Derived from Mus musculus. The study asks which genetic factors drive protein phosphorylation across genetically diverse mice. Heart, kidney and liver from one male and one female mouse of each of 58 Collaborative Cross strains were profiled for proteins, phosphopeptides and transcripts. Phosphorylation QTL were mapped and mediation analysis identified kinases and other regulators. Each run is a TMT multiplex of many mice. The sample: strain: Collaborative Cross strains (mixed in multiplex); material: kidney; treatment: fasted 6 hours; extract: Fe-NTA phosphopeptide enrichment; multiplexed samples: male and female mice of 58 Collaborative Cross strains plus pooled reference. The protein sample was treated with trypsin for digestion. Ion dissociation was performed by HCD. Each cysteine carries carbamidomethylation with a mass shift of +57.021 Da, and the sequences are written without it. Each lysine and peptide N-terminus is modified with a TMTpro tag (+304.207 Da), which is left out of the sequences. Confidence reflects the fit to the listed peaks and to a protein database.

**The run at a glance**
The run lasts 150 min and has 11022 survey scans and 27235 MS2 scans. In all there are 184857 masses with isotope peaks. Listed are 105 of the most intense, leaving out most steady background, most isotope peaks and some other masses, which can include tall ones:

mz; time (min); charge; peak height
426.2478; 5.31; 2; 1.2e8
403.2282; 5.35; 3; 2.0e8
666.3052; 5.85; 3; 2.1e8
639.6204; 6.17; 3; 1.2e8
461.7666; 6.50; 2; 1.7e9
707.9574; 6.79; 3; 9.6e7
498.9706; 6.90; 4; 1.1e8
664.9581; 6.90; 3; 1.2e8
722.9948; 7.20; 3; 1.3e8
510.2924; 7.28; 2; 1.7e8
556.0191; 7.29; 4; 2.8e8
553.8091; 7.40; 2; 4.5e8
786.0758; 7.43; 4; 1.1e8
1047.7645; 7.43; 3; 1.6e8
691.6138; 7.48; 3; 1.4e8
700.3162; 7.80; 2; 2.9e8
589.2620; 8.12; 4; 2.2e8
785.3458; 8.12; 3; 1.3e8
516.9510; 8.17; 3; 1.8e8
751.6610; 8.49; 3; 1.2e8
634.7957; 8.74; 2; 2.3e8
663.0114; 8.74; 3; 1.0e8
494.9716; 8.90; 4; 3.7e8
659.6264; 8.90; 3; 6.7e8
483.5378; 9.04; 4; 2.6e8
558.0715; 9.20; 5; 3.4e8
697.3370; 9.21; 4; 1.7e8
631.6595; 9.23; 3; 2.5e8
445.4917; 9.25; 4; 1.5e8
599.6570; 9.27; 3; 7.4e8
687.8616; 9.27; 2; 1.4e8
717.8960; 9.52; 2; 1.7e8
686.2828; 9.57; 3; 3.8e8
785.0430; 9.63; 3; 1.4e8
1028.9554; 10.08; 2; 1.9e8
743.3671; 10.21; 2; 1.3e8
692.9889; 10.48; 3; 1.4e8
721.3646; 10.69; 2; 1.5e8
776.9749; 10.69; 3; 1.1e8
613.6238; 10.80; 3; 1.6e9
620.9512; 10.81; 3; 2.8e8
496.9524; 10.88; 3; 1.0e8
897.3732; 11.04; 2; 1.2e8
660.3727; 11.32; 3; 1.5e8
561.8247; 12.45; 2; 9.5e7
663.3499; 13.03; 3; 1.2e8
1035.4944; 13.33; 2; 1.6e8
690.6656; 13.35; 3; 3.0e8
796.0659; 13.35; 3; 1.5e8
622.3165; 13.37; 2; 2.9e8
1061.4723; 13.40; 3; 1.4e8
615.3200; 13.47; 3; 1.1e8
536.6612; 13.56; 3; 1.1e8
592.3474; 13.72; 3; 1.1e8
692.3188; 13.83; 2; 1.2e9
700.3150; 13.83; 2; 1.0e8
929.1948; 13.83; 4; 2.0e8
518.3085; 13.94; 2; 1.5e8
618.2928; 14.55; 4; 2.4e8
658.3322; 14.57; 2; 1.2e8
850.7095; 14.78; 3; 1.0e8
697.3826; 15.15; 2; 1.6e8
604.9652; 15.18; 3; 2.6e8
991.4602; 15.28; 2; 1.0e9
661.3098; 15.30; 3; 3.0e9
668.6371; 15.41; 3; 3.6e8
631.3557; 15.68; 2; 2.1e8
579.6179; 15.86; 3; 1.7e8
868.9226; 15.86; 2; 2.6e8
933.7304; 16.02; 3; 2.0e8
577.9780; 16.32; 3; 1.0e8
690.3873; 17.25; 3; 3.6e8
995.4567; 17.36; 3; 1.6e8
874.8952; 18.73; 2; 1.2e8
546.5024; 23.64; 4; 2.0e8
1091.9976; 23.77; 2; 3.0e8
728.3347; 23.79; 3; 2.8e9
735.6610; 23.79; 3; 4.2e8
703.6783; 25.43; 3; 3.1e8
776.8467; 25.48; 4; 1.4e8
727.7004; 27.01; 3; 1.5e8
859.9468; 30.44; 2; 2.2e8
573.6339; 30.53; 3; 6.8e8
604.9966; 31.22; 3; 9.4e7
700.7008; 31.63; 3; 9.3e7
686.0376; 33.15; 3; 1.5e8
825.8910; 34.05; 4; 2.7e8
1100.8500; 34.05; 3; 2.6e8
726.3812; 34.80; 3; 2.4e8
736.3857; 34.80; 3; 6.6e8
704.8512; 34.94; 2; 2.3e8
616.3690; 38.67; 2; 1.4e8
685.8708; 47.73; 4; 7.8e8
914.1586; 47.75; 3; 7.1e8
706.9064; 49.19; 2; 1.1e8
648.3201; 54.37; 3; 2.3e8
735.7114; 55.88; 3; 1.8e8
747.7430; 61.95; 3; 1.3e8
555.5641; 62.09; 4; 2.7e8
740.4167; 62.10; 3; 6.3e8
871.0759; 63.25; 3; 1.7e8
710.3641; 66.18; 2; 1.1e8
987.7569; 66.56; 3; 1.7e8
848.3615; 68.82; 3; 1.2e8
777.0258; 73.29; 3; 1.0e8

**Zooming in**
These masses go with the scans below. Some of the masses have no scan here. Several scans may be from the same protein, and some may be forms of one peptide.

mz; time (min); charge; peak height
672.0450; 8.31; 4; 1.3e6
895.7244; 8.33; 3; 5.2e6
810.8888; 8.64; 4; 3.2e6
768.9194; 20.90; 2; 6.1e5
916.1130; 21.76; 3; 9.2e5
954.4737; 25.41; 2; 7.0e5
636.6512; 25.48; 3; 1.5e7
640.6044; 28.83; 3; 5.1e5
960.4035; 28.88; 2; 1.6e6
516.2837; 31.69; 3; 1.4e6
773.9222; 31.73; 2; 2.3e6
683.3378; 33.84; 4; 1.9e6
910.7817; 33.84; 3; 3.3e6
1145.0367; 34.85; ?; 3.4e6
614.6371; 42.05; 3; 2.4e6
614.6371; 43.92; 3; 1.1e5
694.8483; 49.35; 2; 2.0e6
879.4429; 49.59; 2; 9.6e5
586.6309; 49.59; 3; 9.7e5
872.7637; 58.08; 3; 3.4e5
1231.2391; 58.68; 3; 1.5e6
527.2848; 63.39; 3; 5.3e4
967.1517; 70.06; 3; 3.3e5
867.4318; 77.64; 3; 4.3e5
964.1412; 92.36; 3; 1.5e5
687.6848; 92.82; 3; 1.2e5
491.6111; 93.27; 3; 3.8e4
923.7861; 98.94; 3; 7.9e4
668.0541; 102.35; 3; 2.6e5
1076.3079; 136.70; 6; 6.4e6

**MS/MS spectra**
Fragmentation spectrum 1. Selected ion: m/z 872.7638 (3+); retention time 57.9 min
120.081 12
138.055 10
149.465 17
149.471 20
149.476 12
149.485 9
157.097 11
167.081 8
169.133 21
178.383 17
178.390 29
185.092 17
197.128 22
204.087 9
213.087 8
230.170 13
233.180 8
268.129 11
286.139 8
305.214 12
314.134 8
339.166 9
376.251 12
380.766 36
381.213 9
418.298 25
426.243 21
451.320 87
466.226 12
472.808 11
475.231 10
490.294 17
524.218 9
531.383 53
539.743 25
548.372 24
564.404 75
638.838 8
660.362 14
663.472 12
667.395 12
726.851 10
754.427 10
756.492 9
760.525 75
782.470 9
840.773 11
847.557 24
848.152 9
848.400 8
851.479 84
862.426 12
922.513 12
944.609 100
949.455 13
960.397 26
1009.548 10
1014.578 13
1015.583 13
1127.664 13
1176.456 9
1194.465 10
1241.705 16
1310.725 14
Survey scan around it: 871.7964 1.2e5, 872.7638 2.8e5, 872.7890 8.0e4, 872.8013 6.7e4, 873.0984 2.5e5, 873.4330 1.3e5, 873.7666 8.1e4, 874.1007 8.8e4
First choice: ANS(+79.97)TSDSM(+15.99)FTETPSPVLK
How sure: low
Competing matches: ANST(+79.97)SDSM(+15.99)FTETPSPVLK [very low]; ANSTS(+79.97)DSM(+15.99)FTETPSPVLK [very low]
Protein: Cdc42 effector protein 3 (Cdc42ep3, Q9CQC5)
Peak labels (best match): {"451.320": "y1+", "564.404": "y2+", "663.472": "y3+", "760.525": "y4+", "380.766": "y4++", "847.557": "y5+", "944.609": "y6+", "472.808": "y6++", "376.251": "b1+", "490.294": "b2+", "960.397": "b6+", "1194.465": "b8+", "660.362": "b4-H3PO4+", "862.426": "b6-H3PO4+", "949.455": "b7-H3PO4+", "1176.456": "b8-H2O+", "157.097": "int(PS-CO)", "167.081": "int(PS-H2O)", "169.133": "int(PV-CO)", "185.092": "int(PS)", "197.128": "int(PV)", "268.129": "int(TPS-H2O)", "286.139": "int(TPS)", "381.213": "int(PSPV)", "120.081": "imm(F)", "305.214": "cleaved tag"}

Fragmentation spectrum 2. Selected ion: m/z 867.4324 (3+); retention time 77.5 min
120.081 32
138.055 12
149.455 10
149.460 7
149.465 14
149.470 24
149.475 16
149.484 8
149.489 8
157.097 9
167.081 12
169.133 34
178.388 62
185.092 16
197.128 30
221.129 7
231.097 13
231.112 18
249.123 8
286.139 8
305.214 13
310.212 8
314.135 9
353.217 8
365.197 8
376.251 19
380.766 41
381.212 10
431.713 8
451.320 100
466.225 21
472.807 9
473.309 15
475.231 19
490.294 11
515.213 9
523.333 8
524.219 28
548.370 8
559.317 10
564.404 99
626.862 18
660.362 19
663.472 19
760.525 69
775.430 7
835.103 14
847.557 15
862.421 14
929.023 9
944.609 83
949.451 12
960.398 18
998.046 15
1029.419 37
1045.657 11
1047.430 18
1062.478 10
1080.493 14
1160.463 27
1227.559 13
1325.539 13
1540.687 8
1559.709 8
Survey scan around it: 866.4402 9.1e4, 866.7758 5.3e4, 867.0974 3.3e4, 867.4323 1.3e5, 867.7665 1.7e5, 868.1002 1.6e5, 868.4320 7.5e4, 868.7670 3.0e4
First choice: ANS(+79.97)TSDSMFTETPSPVLK
How sure: medium
Competing matches: ANST(+79.97)SDSMFTETPSPVLK [very low]; ANSTS(+79.97)DSMFTETPSPVLK [very low]
Protein: Cdc42 effector protein 3 (Cdc42ep3, Q9CQC5)
Peak labels (best match): {"451.320": "y1+", "564.404": "y2+", "663.472": "y3+", "760.525": "y4+", "380.766": "y4++", "847.557": "y5+", "944.609": "y6+", "472.807": "y6++", "1045.657": "y7+", "523.333": "y7++", "376.251": "b1+", "490.294": "b2+", "960.398": "b6+", "1047.430": "b7+", "1325.539": "b9+", "559.317": "b3-H3PO4+", "660.362": "b4-H3PO4+", "862.421": "b6-H3PO4+", "949.451": "b7-H3PO4+", "1029.419": "b7-H2O+", "1080.493": "b8-H3PO4+", "1160.463": "b8-H2O+", "1227.559": "b9-H3PO4+", "157.097": "int(PS-CO)", "167.081": "int(PS-H2O)", "169.133": "int(PV-CO)", "185.092": "int(PS)", "197.128": "int(PV)", "221.129": "int(FT-CO)", "231.097": "int(TE)", "231.112": "int(FT-H2O)", "249.123": "int(FT)", "286.139": "int(TPS)", "310.212": "int(PVL)", "381.212": "int(PSPV)", "120.081": "imm(F)", "305.214": "cleaved tag"}

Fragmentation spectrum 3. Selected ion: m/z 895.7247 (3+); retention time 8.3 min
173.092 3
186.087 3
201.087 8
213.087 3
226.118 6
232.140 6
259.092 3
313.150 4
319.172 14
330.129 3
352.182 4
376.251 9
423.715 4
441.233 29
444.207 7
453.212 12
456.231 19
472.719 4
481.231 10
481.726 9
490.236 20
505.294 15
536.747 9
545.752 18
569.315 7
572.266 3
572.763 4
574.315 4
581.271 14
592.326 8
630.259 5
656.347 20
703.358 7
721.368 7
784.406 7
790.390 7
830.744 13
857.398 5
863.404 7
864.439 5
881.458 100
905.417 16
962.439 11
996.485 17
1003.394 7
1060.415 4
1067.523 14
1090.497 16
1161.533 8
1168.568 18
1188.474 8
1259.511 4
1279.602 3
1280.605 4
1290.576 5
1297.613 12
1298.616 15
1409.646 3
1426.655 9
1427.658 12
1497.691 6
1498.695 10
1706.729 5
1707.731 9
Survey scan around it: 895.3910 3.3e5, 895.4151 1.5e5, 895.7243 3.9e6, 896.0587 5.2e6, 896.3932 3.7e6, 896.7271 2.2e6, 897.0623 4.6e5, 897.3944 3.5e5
First choice: AESES(+79.97)DGQAEETADPQSLHSGR
How sure: fairly high
Competing matches: none found
Protein: Eukaryotic translation initiation factor 4 gamma 3 (Eif4g3, Q80XI3)
Peak labels: {"232.140": "y2+", "319.172": "y3+", "456.231": "y4+", "569.315": "y5+", "656.347": "y6+", "784.406": "y7+", "881.458": "y8+", "441.233": "y8++", "996.485": "y9+", "1067.523": "y10+", "1168.568": "y11+", "1297.613": "y12+", "1426.655": "y13+", "1497.691": "y14+", "376.251": "b1+", "505.294": "b2+", "592.326": "b3+", "721.368": "b4+", "1003.394": "b6+", "1060.415": "b7+", "1188.474": "b8+", "1259.511": "b9+", "864.439": "y8-NH3+", "490.236": "y9-NH3++", "1279.602": "y12-H2O+", "574.315": "b3-H2O+", "703.358": "b4-H2O+", "790.390": "b5-H3PO4+", "905.417": "b6-H3PO4+", "962.439": "b7-H3PO4+", "1090.497": "b8-H3PO4+", "1161.533": "b9-H3PO4+", "1290.576": "b10-H3PO4+", "1706.729": "b14-H3PO4+", "173.092": "int(TA)", "186.087": "int(GQ)", "201.087": "int(AE)", "213.087": "int(DP)", "226.118": "int(PQ)", "259.092": "int(EE)", "313.150": "int(PQS)", "330.129": "int(AEE)", "1280.605": "y12-H2O+ isotope", "1298.616": "y12+ isotope", "1427.658": "y13+ isotope", "1498.695": "y14+ isotope", "1707.731": "b14-H3PO4+ isotope"}

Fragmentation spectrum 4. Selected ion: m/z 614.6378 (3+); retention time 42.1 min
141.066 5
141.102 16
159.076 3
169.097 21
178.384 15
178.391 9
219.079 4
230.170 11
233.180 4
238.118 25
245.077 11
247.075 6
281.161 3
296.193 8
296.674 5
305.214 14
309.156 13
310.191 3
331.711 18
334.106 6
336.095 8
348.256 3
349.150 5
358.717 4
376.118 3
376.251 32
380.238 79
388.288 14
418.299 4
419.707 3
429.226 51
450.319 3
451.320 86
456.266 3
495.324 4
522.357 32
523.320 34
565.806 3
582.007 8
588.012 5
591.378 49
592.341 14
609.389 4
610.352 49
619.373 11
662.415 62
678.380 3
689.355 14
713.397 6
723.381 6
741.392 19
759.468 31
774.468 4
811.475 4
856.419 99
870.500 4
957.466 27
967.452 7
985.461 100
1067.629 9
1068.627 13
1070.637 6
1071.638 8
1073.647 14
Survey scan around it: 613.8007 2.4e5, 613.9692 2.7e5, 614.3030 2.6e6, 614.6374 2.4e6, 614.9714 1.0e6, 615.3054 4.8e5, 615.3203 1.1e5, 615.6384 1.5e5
First choice: AFSMDEPAS(+79.97)AK
How sure: high
Competing matches: none found
Protein: G protein-coupled receptor, family C, group 5, member C (Gprc5c, I7HPW4)
Peak labels: {"451.320": "y1+", "522.357": "y2+", "689.355": "y3+", "429.226": "y5++", "376.251": "b1+", "523.320": "b2+", "610.352": "b3+", "741.392": "b4+", "856.419": "b5+", "985.461": "b6+", "591.378": "y3-H3PO4+", "296.193": "y3-H3PO4++", "662.415": "y4-H3PO4+", "331.711": "y4-H3PO4++", "759.468": "y5-H3PO4+", "380.238": "y5-H3PO4++", "592.341": "b3-H2O+", "723.381": "b4-H2O+", "967.452": "b6-H2O+", "348.256": "a1+", "495.324": "a2+", "713.397": "a4+", "957.466": "a6+", "141.102": "int(PA-CO)", "169.097": "int(PA)", "219.079": "int(SM)", "245.077": "int(DE)", "247.075": "int(MD)", "334.106": "int(SMD)", "336.095": "int(PAS(+79.97))", "376.118": "int(MDE)", "305.214": "cleaved tag"}

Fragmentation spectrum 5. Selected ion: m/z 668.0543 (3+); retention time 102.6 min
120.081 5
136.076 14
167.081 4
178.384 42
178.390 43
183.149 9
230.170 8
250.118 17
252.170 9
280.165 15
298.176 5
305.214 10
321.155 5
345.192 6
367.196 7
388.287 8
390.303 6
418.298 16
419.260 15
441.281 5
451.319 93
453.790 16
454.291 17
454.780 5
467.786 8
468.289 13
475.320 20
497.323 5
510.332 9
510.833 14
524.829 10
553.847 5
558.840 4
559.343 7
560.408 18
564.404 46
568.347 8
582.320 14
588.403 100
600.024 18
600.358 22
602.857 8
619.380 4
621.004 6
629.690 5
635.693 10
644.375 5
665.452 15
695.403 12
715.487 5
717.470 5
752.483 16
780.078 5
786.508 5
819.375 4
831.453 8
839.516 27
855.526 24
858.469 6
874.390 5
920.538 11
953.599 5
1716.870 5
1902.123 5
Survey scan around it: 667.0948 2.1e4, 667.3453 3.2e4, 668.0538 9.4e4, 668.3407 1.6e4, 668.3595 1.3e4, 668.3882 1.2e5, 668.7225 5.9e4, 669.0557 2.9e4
First choice: LGLPTS(+79.97)PLSSTLK
How sure: high
Competing matches: none found
Protein: Centrosomal protein of 135 kDa (Cep135, Q6P5D4)
Peak labels: {"451.319": "y1+", "564.404": "y2+", "665.452": "y3+", "752.483": "y4+", "839.516": "y5+", "418.298": "b1+", "475.320": "b2+", "588.403": "b3+", "786.508": "b5+", "468.289": "y6-NH3++", "855.526": "b6-H3PO4+", "390.303": "a1+", "560.408": "a3+", "280.165": "int(PLS-H2O)", "298.176": "int(PLS)", "305.214": "cleaved tag"}

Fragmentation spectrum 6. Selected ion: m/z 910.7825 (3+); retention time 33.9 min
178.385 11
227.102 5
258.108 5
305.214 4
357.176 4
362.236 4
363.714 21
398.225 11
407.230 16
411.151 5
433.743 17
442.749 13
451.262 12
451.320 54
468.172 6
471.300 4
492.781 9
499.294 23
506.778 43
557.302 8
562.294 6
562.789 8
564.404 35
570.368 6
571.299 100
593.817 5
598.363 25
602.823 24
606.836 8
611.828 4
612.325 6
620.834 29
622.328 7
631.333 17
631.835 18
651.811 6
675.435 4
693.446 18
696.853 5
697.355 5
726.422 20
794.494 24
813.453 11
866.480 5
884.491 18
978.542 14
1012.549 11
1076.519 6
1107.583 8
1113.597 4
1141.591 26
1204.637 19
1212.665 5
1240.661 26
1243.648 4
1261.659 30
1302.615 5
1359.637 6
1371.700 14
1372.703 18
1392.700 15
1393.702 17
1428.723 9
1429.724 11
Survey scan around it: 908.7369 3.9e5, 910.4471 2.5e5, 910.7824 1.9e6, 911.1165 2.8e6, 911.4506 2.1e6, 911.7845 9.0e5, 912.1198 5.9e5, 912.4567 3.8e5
First choice: GHVQSAQEVMGPES(+79.97)DTELK
How sure: fairly high
Competing matches: none found
Protein: Nuclear receptor coactivator 7 (Ncoa7, Q6DFV7)
Peak labels: {"451.320": "y1+", "564.404": "y2+", "693.446": "y3+", "794.494": "y4+", "1076.519": "y6+", "1302.615": "y8+", "651.811": "y8++", "1359.637": "y9+", "362.236": "b1+", "499.294": "b2+", "598.363": "b3+", "726.422": "b4+", "363.714": "b4++", "813.453": "b5+", "407.230": "b5++", "884.491": "b6+", "442.749": "b6++", "1012.549": "b7+", "506.778": "b7++", "1141.591": "b8+", "571.299": "b8++", "1240.661": "b9+", "620.834": "b9++", "1371.700": "b10+", "1428.723": "b11+", "675.435": "y3-H2O+", "978.542": "y6-H3PO4+", "1107.583": "y7-H3PO4+", "1204.637": "y8-H3PO4+", "602.823": "y8-H3PO4++", "1261.659": "y9-H3PO4+", "631.333": "y9-H3PO4++", "1392.700": "y10-H3PO4+", "696.853": "y10-H3PO4++", "398.225": "b5-H2O++", "866.480": "b6-H2O+", "433.743": "b6-H2O++", "562.294": "b8-H2O++", "562.789": "b8-NH3++", "611.828": "b9-H2O++", "612.325": "b9-NH3++", "471.300": "a2+", "570.368": "a3+", "1113.597": "a8+", "1212.665": "a9+", "227.102": "int(PE)", "258.108": "int(QE)", "357.176": "int(QEV)", "305.214": "cleaved tag", "631.835": "y9-H3PO4++ isotope", "697.355": "y10-H3PO4++ isotope", "1372.703": "b10+ isotope", "1393.702": "y10-H3PO4+ isotope", "1429.724": "b11+ isotope"}

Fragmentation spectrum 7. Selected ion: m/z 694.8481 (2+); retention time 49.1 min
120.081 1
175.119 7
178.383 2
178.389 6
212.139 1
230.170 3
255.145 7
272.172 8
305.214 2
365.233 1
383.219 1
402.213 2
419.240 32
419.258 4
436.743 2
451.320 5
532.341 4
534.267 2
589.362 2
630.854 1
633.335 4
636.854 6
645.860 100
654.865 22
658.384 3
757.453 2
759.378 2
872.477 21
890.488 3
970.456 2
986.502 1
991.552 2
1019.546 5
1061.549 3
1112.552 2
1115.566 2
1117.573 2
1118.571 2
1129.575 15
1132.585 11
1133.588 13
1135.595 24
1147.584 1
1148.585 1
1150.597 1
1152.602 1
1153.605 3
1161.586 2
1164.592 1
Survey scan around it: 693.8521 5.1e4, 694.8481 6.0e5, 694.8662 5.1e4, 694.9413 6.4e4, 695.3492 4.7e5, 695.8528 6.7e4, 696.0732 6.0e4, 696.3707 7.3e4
First choice: NLGS(+79.97)VDFPR
How sure: high
Competing matches: none found
Protein: N-acyl-aromatic-L-amino acid amidohydrolase (carboxylate-forming) (Acy3, Q91XE4)
Peak labels: {"175.119": "y1+", "272.172": "y2+", "419.240": "y3+", "534.267": "y4+", "633.335": "y5+", "419.258": "b1+", "532.341": "b2+", "589.362": "b3+", "970.456": "b6+", "255.145": "y2-NH3+", "402.213": "y3-NH3+", "759.378": "y7-H3PO4+", "658.384": "b4-H3PO4+", "757.453": "b5-H3PO4+", "872.477": "b6-H3PO4+", "1019.546": "b7-H3PO4+", "645.860": "parent-H3PO4++", "120.081": "imm(F)", "305.214": "cleaved tag"}

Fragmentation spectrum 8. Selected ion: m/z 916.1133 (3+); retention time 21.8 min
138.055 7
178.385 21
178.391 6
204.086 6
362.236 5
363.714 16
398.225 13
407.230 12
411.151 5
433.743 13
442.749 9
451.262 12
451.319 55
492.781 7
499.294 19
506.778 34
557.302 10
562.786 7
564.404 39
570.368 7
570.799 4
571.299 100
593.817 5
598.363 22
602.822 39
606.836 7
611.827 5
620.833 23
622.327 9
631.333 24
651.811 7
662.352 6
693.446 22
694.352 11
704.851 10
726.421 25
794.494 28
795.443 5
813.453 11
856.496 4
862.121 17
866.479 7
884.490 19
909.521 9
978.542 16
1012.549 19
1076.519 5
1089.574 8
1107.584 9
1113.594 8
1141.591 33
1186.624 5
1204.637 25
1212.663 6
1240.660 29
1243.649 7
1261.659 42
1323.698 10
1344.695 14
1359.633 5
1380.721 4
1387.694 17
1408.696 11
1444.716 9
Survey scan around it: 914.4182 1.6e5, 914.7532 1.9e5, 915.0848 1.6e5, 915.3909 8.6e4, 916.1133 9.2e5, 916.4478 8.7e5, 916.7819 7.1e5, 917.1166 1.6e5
Compared with scan 6, the neutral mass is about 15.99 Da heavier. Shared peaks include that scan's b9++, y1+, y2+, y3+, y4+, y6+, y8++ and y9+. Shifted by that mass: that scan's b10+ to 1387.694, b11+ to 1444.716.
First choice: GHVQSAQEVM(+15.99)GPES(+79.97)DTELK
How sure: high
Competing matches: none found
Protein: Nuclear receptor coactivator 7 (Ncoa7, Q6DFV7)
Peak labels: {"451.319": "y1+", "564.404": "y2+", "693.446": "y3+", "794.494": "y4+", "909.521": "y5+", "1076.519": "y6+", "651.811": "y8++", "1359.633": "y9+", "362.236": "b1+", "499.294": "b2+", "598.363": "b3+", "726.421": "b4+", "363.714": "b4++", "813.453": "b5+", "407.230": "b5++", "884.490": "b6+", "442.749": "b6++", "1012.549": "b7+", "506.778": "b7++", "1141.591": "b8+", "571.299": "b8++", "1240.660": "b9+", "620.833": "b9++", "1387.694": "b10+", "694.352": "b10++", "1444.716": "b11+", "978.542": "y6-H3PO4+", "1107.584": "y7-H3PO4+", "1204.637": "y8-H3PO4+", "602.822": "y8-H3PO4++", "1261.659": "y9-H3PO4+", "631.333": "y9-H3PO4++", "1408.696": "y10-H3PO4+", "704.851": "y10-H3PO4++", "795.443": "b5-H2O+", "398.225": "b5-H2O++", "866.479": "b6-H2O+", "433.743": "b6-H2O++", "562.786": "b8-NH3++", "611.827": "b9-H2O++", "1323.698": "b10-CH4SO+", "1380.721": "b11-CH4SO+", "570.368": "a3+", "856.496": "a6+", "1113.594": "a8+", "1212.663": "a9+"}

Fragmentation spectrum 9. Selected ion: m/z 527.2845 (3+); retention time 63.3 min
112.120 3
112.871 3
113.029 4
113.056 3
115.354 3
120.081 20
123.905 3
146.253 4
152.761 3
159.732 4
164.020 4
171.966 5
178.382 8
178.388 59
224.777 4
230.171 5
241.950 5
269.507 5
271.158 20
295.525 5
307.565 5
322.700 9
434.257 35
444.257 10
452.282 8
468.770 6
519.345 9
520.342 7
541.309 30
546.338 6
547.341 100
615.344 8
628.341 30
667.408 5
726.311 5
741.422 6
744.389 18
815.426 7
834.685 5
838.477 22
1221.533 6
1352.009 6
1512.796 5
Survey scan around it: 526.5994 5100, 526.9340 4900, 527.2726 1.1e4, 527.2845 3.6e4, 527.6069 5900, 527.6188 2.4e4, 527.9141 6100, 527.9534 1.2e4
First choice: ELPPLSPS(+79.97)LSR
How sure: low
Competing matches: ELPPLSPSLS(+79.97)R [low]
Protein: Pleckstrin homology-like domain family B member 1 (Phldb1, Q6PDH0)
Peak labels (best match): {"726.311": "y6+", "434.257": "b1+", "547.341": "b2+", "741.422": "b4+", "444.257": "y4-H3PO4+", "541.309": "y5-H3PO4+", "271.158": "y5-H3PO4++", "628.341": "y6-H3PO4+", "838.477": "y8-H3PO4+", "519.345": "a2+"}

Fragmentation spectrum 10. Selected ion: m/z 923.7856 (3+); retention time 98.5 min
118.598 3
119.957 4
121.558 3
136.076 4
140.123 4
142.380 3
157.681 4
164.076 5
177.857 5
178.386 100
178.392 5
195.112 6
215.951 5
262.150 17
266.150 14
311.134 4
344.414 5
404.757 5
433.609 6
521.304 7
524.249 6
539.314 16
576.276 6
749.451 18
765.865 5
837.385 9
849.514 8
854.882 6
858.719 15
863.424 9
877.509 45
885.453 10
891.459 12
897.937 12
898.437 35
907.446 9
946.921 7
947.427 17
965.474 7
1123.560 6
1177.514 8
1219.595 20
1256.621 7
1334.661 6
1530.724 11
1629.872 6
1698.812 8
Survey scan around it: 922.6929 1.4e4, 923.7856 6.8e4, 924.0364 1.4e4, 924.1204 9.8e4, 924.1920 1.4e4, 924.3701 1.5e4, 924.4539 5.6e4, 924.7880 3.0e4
First choice: FSPLQPPAPSGS(+79.97)PSATPLEFDSR
How sure: medium
Competing matches: FSPLQPPAPS(+79.97)GSPSATPLEFDSR [very low]
Protein: Eukaryotic translation initiation factor 4 gamma 3 (Eif4g3, Q80XI3)
Peak labels (best match): {"262.150": "y2+", "524.249": "y4+", "863.424": "y7+", "1219.595": "y11+", "946.921": "y18++", "539.314": "b2+", "749.451": "b4+", "877.509": "b5+", "897.937": "y18-H3PO4++", "521.304": "b2-H2O+", "849.514": "a5+", "266.150": "int(PPA)"}

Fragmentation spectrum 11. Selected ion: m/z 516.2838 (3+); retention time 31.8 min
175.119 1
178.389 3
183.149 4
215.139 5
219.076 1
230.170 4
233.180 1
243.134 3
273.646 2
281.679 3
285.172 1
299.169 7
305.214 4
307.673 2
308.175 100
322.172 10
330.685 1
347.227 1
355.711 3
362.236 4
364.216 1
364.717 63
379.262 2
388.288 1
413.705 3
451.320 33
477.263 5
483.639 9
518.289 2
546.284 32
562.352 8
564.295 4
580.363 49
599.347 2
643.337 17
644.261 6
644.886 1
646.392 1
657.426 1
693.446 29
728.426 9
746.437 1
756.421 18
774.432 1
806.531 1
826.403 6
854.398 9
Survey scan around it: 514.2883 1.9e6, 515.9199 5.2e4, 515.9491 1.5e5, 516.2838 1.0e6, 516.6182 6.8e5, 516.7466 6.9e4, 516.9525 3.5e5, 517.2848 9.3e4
First choice: GDS(+79.97)PIIEK
How sure: high
Competing matches: none found
Protein: PHD finger protein 11 (Phf11, A6H5X4)
Peak labels: {"451.320": "y1+", "580.363": "y2+", "693.446": "y3+", "347.227": "y3++", "806.531": "y4+", "362.236": "b1+", "477.263": "b2+", "644.261": "b3+", "854.398": "b5+", "562.352": "y2-H2O+", "281.679": "y2-H2O++", "546.284": "b3-H3PO4+", "643.337": "b4-H3PO4+", "756.421": "b5-H3PO4+", "826.403": "a5+", "215.139": "int(IE-CO)", "243.134": "int(IE)", "305.214": "cleaved tag"}

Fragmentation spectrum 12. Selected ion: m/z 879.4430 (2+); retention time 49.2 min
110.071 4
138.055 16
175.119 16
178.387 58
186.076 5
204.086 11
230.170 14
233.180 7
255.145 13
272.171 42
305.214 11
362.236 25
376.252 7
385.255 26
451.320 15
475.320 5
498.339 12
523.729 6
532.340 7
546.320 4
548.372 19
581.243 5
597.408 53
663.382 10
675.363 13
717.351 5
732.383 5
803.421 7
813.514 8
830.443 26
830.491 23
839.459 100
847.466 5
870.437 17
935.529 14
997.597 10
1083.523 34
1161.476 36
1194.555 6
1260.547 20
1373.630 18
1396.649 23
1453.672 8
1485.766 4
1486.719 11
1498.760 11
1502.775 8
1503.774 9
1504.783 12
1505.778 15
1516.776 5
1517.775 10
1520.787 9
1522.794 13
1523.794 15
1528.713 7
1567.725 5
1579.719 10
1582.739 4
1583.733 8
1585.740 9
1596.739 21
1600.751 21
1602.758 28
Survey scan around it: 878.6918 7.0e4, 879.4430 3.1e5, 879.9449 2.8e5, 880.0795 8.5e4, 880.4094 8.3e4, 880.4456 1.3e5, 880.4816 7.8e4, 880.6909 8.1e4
First choice: GPSEGAY(+79.97)DVILPR
How sure: high
Competing matches: none found
Protein: G protein-coupled receptor, family C, group 5, member C (Gprc5c, I7HPW4)
Peak labels: {"175.119": "y1+", "272.171": "y2+", "385.255": "y3+", "498.339": "y4+", "597.408": "y5+", "1083.523": "y9+", "1396.649": "y12+", "362.236": "b1+", "546.320": "b3+", "675.363": "b4+", "732.383": "b5+", "803.421": "b6+", "1161.476": "b8+", "1260.547": "b9+", "1373.630": "b10+", "1486.719": "b11+", "255.145": "y2-NH3+", "1194.555": "y10-H2O+", "870.437": "parent-H2O++", "305.214": "cleaved tag"}

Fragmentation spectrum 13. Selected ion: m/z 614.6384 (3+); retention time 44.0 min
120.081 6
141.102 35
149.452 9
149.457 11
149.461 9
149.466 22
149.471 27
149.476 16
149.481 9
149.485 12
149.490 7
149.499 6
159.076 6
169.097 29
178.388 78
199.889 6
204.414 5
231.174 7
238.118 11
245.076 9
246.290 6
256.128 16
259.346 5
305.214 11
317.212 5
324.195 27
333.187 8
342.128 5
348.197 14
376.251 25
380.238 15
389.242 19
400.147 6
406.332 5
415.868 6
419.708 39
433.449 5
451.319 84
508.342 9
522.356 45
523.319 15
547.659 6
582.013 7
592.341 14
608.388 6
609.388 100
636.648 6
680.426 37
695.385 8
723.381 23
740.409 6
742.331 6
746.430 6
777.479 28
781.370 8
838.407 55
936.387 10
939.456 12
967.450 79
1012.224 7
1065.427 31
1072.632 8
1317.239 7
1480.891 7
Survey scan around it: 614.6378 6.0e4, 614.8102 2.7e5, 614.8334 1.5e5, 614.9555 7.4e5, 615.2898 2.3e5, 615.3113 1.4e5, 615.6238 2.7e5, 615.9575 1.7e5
Same precursor as scan 4, but 2 min later. A modification may sit on another residue here, which would move the fragments between the two sites. The peaks in common include that scan's b1+, b2+, y1+ and y2+.
First choice: AFS(+79.97)MDEPASAK
How sure: high
Competing matches: none found
Protein: G protein-coupled receptor, family C, group 5, member C (Gprc5c, I7HPW4)
Peak labels: {"451.319": "y1+", "522.356": "y2+", "609.388": "y3+", "680.426": "y4+", "777.479": "y5+", "389.242": "y5++", "376.251": "b1+", "523.319": "b2+", "936.387": "b5+", "1065.427": "b6+", "380.238": "y5-H2O++", "592.341": "b3-H3PO4+", "723.381": "b4-H3PO4+", "838.407": "b5-H3PO4+", "967.450": "b6-H3PO4+", "141.102": "int(PA-CO)", "159.076": "int(AS)", "169.097": "int(PA)", "238.118": "int(PAS-H2O)", "245.076": "int(DE)", "256.128": "int(PAS)", "342.128": "int(DEP)", "120.081": "imm(F)", "305.214": "cleaved tag"}

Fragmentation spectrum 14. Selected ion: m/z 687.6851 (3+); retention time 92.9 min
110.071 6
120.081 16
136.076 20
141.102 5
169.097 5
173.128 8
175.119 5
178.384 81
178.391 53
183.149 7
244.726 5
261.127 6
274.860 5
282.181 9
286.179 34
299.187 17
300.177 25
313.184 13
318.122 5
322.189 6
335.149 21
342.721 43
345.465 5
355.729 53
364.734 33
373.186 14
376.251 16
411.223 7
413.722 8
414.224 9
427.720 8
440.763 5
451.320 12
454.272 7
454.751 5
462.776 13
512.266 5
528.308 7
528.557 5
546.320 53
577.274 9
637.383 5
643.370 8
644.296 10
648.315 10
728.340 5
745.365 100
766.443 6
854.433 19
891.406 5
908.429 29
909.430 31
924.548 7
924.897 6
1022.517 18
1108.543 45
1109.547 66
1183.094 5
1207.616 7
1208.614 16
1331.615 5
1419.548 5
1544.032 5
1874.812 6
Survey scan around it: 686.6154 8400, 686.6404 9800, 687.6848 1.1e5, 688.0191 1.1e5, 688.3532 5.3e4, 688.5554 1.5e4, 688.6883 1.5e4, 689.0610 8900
First choice: ATS(+79.97)PLVSLYPALECR
How sure: medium
Competing matches: AT(+79.97)SPLVSLYPALECR [very low]
Protein: OTU domain-containing protein 5 (Otud5, Q3U2S4)
Peak labels (best match): {"175.119": "y1+", "335.149": "y2+", "577.274": "y4+", "648.315": "y5+", "745.365": "y6+", "373.186": "y6++", "908.429": "y7+", "1108.543": "y9+", "1207.616": "y10+", "376.251": "b1+", "644.296": "b3+", "854.433": "b5+", "318.122": "y2-NH3+", "728.340": "y6-NH3+", "891.406": "y7-NH3+", "546.320": "b3-H3PO4+", "643.370": "b4-H3PO4+", "1022.517": "b7-H2O+", "282.181": "int(PAL)", "411.223": "int(PALE)", "136.076": "imm(Y)", "909.430": "y7+ isotope"}

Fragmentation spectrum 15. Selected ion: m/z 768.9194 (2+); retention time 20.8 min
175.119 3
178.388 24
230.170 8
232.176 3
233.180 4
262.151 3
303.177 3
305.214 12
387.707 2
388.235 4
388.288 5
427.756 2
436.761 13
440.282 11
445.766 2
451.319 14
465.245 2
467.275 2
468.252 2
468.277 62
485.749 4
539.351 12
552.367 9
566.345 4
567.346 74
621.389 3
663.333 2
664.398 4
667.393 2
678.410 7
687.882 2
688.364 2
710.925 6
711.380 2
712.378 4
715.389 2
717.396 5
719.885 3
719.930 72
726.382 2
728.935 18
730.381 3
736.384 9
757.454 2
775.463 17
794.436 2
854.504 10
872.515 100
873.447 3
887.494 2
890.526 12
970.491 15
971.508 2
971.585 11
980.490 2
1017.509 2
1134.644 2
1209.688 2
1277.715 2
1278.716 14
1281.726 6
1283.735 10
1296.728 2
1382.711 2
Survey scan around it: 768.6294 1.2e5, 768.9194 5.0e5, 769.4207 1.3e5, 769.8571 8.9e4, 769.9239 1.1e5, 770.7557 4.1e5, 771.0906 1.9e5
First choice: YVPPGS(+79.97)TK
How sure: high
Competing matches: none found
Protein: Mucin-1 (Muc1, Q02496)
Peak labels: {"451.319": "y1+", "552.367": "y2+", "873.447": "y5+", "970.491": "y6+", "485.749": "y6++", "468.277": "b1+", "567.346": "b2+", "664.398": "b3+", "621.389": "y3-H3PO4+", "678.410": "y4-H3PO4+", "775.463": "y5-H3PO4+", "388.235": "y5-H3PO4++", "872.515": "y6-H3PO4+", "436.761": "y6-H3PO4++", "971.585": "y7-H3PO4+", "887.494": "b6-H3PO4+", "440.282": "a1+", "539.351": "a2+", "719.930": "parent-H3PO4++", "305.214": "cleaved tag", "971.508": "y6+ isotope"}

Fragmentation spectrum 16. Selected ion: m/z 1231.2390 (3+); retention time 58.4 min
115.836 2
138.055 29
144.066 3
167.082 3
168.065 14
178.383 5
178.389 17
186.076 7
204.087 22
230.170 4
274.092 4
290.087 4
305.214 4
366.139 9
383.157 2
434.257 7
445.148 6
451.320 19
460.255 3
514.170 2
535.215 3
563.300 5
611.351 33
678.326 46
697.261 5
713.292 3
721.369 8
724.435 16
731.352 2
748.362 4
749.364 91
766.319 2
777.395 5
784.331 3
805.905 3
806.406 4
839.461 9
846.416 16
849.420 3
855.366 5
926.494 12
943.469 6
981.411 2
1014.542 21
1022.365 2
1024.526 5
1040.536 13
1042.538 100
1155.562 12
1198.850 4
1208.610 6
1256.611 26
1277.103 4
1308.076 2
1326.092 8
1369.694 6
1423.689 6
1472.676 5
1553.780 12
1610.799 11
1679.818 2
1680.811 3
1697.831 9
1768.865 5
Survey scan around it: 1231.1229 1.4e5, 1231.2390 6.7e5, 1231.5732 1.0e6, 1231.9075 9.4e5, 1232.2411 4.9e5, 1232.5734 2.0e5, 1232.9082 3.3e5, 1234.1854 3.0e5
First choice: EEDAPPVPS(+79.97)PTSCTAASGPSLTDNSDICK
How sure: medium
Competing matches: EEDAPPVPSPTS(+79.97)CTAASGPSLTDNSDICK [very low]
Protein: Eukaryotic translation initiation factor 4 gamma 3 (Eif4g3, Q80XI3)
Peak labels (best match): {"451.320": "y1+", "611.351": "y2+", "724.435": "y3+", "839.461": "y4+", "926.494": "y5+", "1040.536": "y6+", "1155.562": "y7+", "1256.611": "y8+", "1369.694": "y9+", "1553.780": "y11+", "777.395": "y11++", "1610.799": "y12+", "805.905": "y12++", "1697.831": "y13+", "849.420": "y13++", "1768.865": "y14+", "434.257": "b1+", "563.300": "b2+", "678.326": "b3+", "749.364": "b4+", "846.416": "b5+", "943.469": "b6+", "1042.538": "b7+", "1679.818": "y13-H2O+", "1680.811": "y13-NH3+", "731.352": "b4-H2O+", "1024.526": "b7-H2O+", "1208.610": "b9-H3PO4+", "721.369": "a4+", "1014.542": "a7+", "305.214": "cleaved tag", "806.406": "y12++ isotope"}

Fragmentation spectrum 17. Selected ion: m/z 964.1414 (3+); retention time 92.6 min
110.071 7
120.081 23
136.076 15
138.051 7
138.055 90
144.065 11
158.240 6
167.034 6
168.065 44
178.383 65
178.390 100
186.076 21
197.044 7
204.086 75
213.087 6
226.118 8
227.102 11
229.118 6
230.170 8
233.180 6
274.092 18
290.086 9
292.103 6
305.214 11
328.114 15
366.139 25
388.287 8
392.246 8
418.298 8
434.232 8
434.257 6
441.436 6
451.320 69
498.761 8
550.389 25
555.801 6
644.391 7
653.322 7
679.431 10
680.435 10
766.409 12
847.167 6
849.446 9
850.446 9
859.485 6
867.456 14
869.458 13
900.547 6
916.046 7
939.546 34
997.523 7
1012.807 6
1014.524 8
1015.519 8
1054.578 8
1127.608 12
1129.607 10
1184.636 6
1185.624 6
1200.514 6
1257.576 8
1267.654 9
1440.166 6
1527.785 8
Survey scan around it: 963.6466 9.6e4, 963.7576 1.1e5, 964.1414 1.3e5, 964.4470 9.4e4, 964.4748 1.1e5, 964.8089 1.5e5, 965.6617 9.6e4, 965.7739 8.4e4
First choice: SCTLTFLGSTAT(+79.97)PDDPYEVK
How sure: low
Competing matches: SCTLTFLGS(+79.97)TATPDDPYEVK [very low]; SCTLTFLGST(+79.97)ATPDDPYEVK [very low]
Protein: N-acyl-aromatic-L-amino acid amidohydrolase (carboxylate-forming) (Acy3, Q91XE4)
Peak labels (best match): {"451.320": "y1+", "550.389": "y2+", "679.431": "y3+", "939.546": "y5+", "1054.578": "y6+", "392.246": "b1+", "653.322": "b3+", "766.409": "b4+", "867.456": "b5+", "1014.524": "b6+", "1127.608": "b7+", "1184.636": "b8+", "849.446": "b5-H2O+", "328.114": "int(PDD)", "120.081": "imm(F)", "136.076": "imm(Y)", "305.214": "cleaved tag", "850.446": "b5-H2O+ isotope", "1015.519": "b6+ isotope", "1185.624": "b8+ isotope"}

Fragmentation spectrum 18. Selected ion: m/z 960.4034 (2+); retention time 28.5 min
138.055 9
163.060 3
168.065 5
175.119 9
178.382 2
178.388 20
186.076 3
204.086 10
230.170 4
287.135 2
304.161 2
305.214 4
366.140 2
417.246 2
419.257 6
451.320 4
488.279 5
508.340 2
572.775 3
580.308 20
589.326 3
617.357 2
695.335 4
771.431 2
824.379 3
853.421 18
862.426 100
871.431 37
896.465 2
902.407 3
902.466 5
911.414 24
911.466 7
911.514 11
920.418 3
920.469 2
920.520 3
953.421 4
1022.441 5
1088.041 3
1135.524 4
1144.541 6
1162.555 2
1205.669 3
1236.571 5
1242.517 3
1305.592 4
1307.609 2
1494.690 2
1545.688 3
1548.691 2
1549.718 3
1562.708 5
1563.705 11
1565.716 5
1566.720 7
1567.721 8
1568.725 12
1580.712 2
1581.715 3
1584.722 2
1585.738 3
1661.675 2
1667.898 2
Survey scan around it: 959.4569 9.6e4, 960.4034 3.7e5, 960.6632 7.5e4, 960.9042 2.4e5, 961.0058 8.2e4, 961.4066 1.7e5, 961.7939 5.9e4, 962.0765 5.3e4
First choice: NS(+79.97)TLS(+79.97)EEDYIER
How sure: high
Competing matches: none found
Protein: BCL2/adenovirus E1B 19 kDa protein-interacting protein 3 (Bnip3, O55003)
Peak labels: {"175.119": "y1+", "304.161": "y2+", "417.246": "y3+", "580.308": "y4+", "695.335": "y5+", "824.379": "y6+", "953.421": "y7+", "419.257": "b1+", "287.135": "y2-NH3+", "1022.441": "y8-H3PO4+", "1135.524": "y9-H3PO4+", "1236.571": "y10-H3PO4+", "488.279": "b2-H3PO4+", "589.326": "b3-H3PO4+", "1242.517": "b8-H3PO4+", "911.414": "parent-H3PO4++", "305.214": "cleaved tag"}

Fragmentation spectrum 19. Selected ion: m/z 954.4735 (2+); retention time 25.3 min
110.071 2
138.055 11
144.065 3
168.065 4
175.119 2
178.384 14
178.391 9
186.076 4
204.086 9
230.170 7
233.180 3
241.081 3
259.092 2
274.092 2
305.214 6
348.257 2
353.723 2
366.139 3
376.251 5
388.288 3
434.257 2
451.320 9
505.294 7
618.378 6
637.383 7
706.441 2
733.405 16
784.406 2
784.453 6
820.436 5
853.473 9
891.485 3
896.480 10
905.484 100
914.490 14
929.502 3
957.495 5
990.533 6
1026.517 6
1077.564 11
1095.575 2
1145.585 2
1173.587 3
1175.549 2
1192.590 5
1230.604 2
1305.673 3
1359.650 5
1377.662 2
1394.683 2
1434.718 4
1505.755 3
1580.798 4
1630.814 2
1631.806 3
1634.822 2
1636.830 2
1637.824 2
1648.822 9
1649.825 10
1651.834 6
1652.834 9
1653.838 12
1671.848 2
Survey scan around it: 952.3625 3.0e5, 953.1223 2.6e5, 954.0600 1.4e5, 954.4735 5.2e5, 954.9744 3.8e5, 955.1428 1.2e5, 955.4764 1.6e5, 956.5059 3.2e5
First choice: AEIDSHS(+79.97)FGEK
How sure: high
Competing matches: none found
Protein: BCL2/adenovirus E1B 19 kDa protein-interacting protein 3 (Bnip3, O55003)
Peak labels: {"451.320": "y1+", "637.383": "y3+", "784.453": "y4+", "1175.549": "y7+", "376.251": "b1+", "505.294": "b2+", "618.378": "b3+", "733.405": "b4+", "820.436": "b5+", "957.495": "b6+", "853.473": "y5-H3PO4+", "990.533": "y6-H3PO4+", "1077.564": "y7-H3PO4+", "1192.590": "y8-H3PO4+", "1305.673": "y9-H3PO4+", "1434.718": "y10-H3PO4+", "1026.517": "b7-H3PO4+", "1173.587": "b8-H3PO4+", "1230.604": "b9-H3PO4+", "1359.650": "b10-H3PO4+", "348.257": "a1+", "929.502": "a6+", "905.484": "parent-H3PO4++", "110.071": "imm(H)", "305.214": "cleaved tag"}

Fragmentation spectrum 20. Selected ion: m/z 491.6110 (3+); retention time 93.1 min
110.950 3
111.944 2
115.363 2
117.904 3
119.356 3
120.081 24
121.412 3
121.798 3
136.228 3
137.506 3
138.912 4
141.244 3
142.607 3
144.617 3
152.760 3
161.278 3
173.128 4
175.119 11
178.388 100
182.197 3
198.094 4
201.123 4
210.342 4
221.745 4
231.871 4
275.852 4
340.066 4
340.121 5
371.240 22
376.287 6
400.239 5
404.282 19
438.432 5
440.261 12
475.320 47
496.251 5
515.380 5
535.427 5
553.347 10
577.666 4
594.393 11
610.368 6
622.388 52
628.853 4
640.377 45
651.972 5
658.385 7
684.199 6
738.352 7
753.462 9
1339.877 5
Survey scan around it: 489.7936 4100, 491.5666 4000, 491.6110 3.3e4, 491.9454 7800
First choice: VAFISLS(+79.97)PVR
How sure: high
Competing matches: none found
Protein: Ubinuclein-2 (Ubn2, Q80WC1)
Peak labels: {"175.119": "y1+", "371.240": "y3+", "738.352": "y6+", "404.282": "b1+", "475.320": "b2+", "622.388": "b3+", "440.261": "y4-H3PO4+", "553.347": "y5-H3PO4+", "640.377": "y6-H3PO4+", "753.462": "y7-H3PO4+", "376.287": "a1+", "594.393": "a3+", "173.128": "int(IS-CO)", "201.123": "int(IS)", "120.081": "imm(F)"}

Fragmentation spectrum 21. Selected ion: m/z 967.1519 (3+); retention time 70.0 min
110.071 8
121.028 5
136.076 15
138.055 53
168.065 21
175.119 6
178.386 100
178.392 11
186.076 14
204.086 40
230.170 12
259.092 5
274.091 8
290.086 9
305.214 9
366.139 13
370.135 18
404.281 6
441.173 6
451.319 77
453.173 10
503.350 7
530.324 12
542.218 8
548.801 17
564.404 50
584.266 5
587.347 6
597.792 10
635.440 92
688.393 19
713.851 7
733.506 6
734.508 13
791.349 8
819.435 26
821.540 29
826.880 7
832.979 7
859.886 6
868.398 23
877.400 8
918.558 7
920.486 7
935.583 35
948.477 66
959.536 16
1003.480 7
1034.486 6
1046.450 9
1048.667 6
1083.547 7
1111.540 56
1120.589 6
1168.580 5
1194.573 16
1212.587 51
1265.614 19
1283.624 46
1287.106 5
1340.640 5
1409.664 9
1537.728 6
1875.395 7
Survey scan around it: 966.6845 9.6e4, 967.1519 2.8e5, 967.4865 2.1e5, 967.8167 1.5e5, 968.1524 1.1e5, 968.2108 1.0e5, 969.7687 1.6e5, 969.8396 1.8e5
First choice: PQGTMEYTAGS(+79.97)QDTLNSVALK
How sure: fairly high
Competing matches: PQGTMEYTAGSQDT(+79.97)LNSVALK [very low]
Protein: Nuclear receptor coactivator 7 (Ncoa7, Q6DFV7)
Peak labels (best match): {"451.319": "y1+", "564.404": "y2+", "635.440": "y3+", "734.508": "y4+", "821.540": "y5+", "935.583": "y6+", "1048.667": "y7+", "530.324": "b2+", "587.347": "b3+", "688.393": "b4+", "819.435": "b5+", "948.477": "b6+", "1111.540": "b7+", "1212.587": "b8+", "1283.624": "b9+", "1340.640": "b10+", "918.558": "y6-NH3+", "1194.573": "b8-H2O+", "1265.614": "b9-H2O+", "1409.664": "b11-H3PO4+", "1537.728": "b12-H3PO4+", "920.486": "a6+", "1083.547": "a7+", "136.076": "imm(Y)", "305.214": "cleaved tag"}

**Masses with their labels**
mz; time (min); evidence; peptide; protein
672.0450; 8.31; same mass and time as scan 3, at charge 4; AESES(+79.97)DGQAEETADPQSLHSGR; Eif4g3
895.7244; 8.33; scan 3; AESES(+79.97)DGQAEETADPQSLHSGR; Eif4g3
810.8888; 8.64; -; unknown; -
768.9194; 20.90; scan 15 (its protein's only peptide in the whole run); YVPPGS(+79.97)TK; Muc1 (rests on one peptide)
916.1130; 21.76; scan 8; GHVQSAQEVM(+15.99)GPES(+79.97)DTELK; Ncoa7
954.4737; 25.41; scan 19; AEIDSHS(+79.97)FGEK; Bnip3
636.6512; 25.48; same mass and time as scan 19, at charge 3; AEIDSHS(+79.97)FGEK; Bnip3
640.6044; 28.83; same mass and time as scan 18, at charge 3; NS(+79.97)TLS(+79.97)EEDYIER; Bnip3
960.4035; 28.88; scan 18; NS(+79.97)TLS(+79.97)EEDYIER; Bnip3
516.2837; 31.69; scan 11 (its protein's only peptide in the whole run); GDS(+79.97)PIIEK; Phf11 (rests on one peptide)
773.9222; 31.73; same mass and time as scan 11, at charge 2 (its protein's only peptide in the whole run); GDS(+79.97)PIIEK; Phf11 (rests on one peptide)
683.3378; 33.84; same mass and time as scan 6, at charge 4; GHVQSAQEVMGPES(+79.97)DTELK; Ncoa7
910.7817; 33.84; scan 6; GHVQSAQEVMGPES(+79.97)DTELK; Ncoa7
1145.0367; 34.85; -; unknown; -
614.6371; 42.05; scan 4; AFSMDEPAS(+79.97)AK; Gprc5c
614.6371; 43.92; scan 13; AFS(+79.97)MDEPASAK; Gprc5c
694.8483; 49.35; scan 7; NLGS(+79.97)VDFPR; Acy3
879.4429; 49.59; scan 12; GPSEGAY(+79.97)DVILPR; Gprc5c
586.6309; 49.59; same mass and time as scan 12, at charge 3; GPSEGAY(+79.97)DVILPR; Gprc5c
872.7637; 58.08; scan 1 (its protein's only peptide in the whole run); ANS(+79.97)TSDSM(+15.99)FTETPSPVLK (site uncertain); Cdc42ep3 (rests on one peptide)
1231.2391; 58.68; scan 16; EEDAPPVPS(+79.97)PTSCTAASGPSLTDNSDICK (site uncertain); Eif4g3
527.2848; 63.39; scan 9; ELPPLSPS(+79.97)LSR (site uncertain); Phldb1
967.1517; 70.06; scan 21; PQGTMEYTAGS(+79.97)QDTLNSVALK (site uncertain); Ncoa7
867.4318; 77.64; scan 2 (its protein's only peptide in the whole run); ANS(+79.97)TSDSMFTETPSPVLK (site uncertain); Cdc42ep3 (rests on one peptide)
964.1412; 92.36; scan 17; SCTLTFLGSTAT(+79.97)PDDPYEVK (site uncertain); Acy3
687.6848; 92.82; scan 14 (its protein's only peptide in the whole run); ATS(+79.97)PLVSLYPALECR (site uncertain); Otud5 (rests on one peptide)
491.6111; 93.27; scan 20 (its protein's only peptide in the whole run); VAFISLS(+79.97)PVR; Ubn2 (rests on one peptide)
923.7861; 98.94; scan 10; FSPLQPPAPSGS(+79.97)PSATPLEFDSR (site uncertain); Eif4g3
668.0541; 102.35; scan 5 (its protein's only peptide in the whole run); LGLPTS(+79.97)PLSSTLK; Cep135 (rests on one peptide)
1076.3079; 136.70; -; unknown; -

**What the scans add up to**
- Scans 3, 10 and 16: 3 peptides of Eukaryotic translation initiation factor 4 gamma 3 (Eif4g3, Q80XI3). These scans cover residues 306-334, 468-489 and 1096-1118 of its 1579 residues.
- Scans 4, 12 and 13: 2 peptides of G protein-coupled receptor, family C, group 5, member C (Gprc5c, I7HPW4). These scans cover residues 341-351 and 380-392 of its 441 residues.
- Scans 6, 8 and 21: 2 peptides of Nuclear receptor coactivator 7 (Ncoa7, Q6DFV7). These scans cover residues 113-133 and 459-477 of its 943 residues.
- Scans 7 and 17: 2 peptides of N-acyl-aromatic-L-amino acid amidohydrolase (carboxylate-forming) (Acy3, Q91XE4). These scans cover residues 72-91 and 224-232 of its 318 residues.
- Scans 18 and 19: 2 peptides of BCL2/adenovirus E1B 19 kDa protein-interacting protein 3 (Bnip3, O55003). These scans cover residues 73-95 of its 187 residues.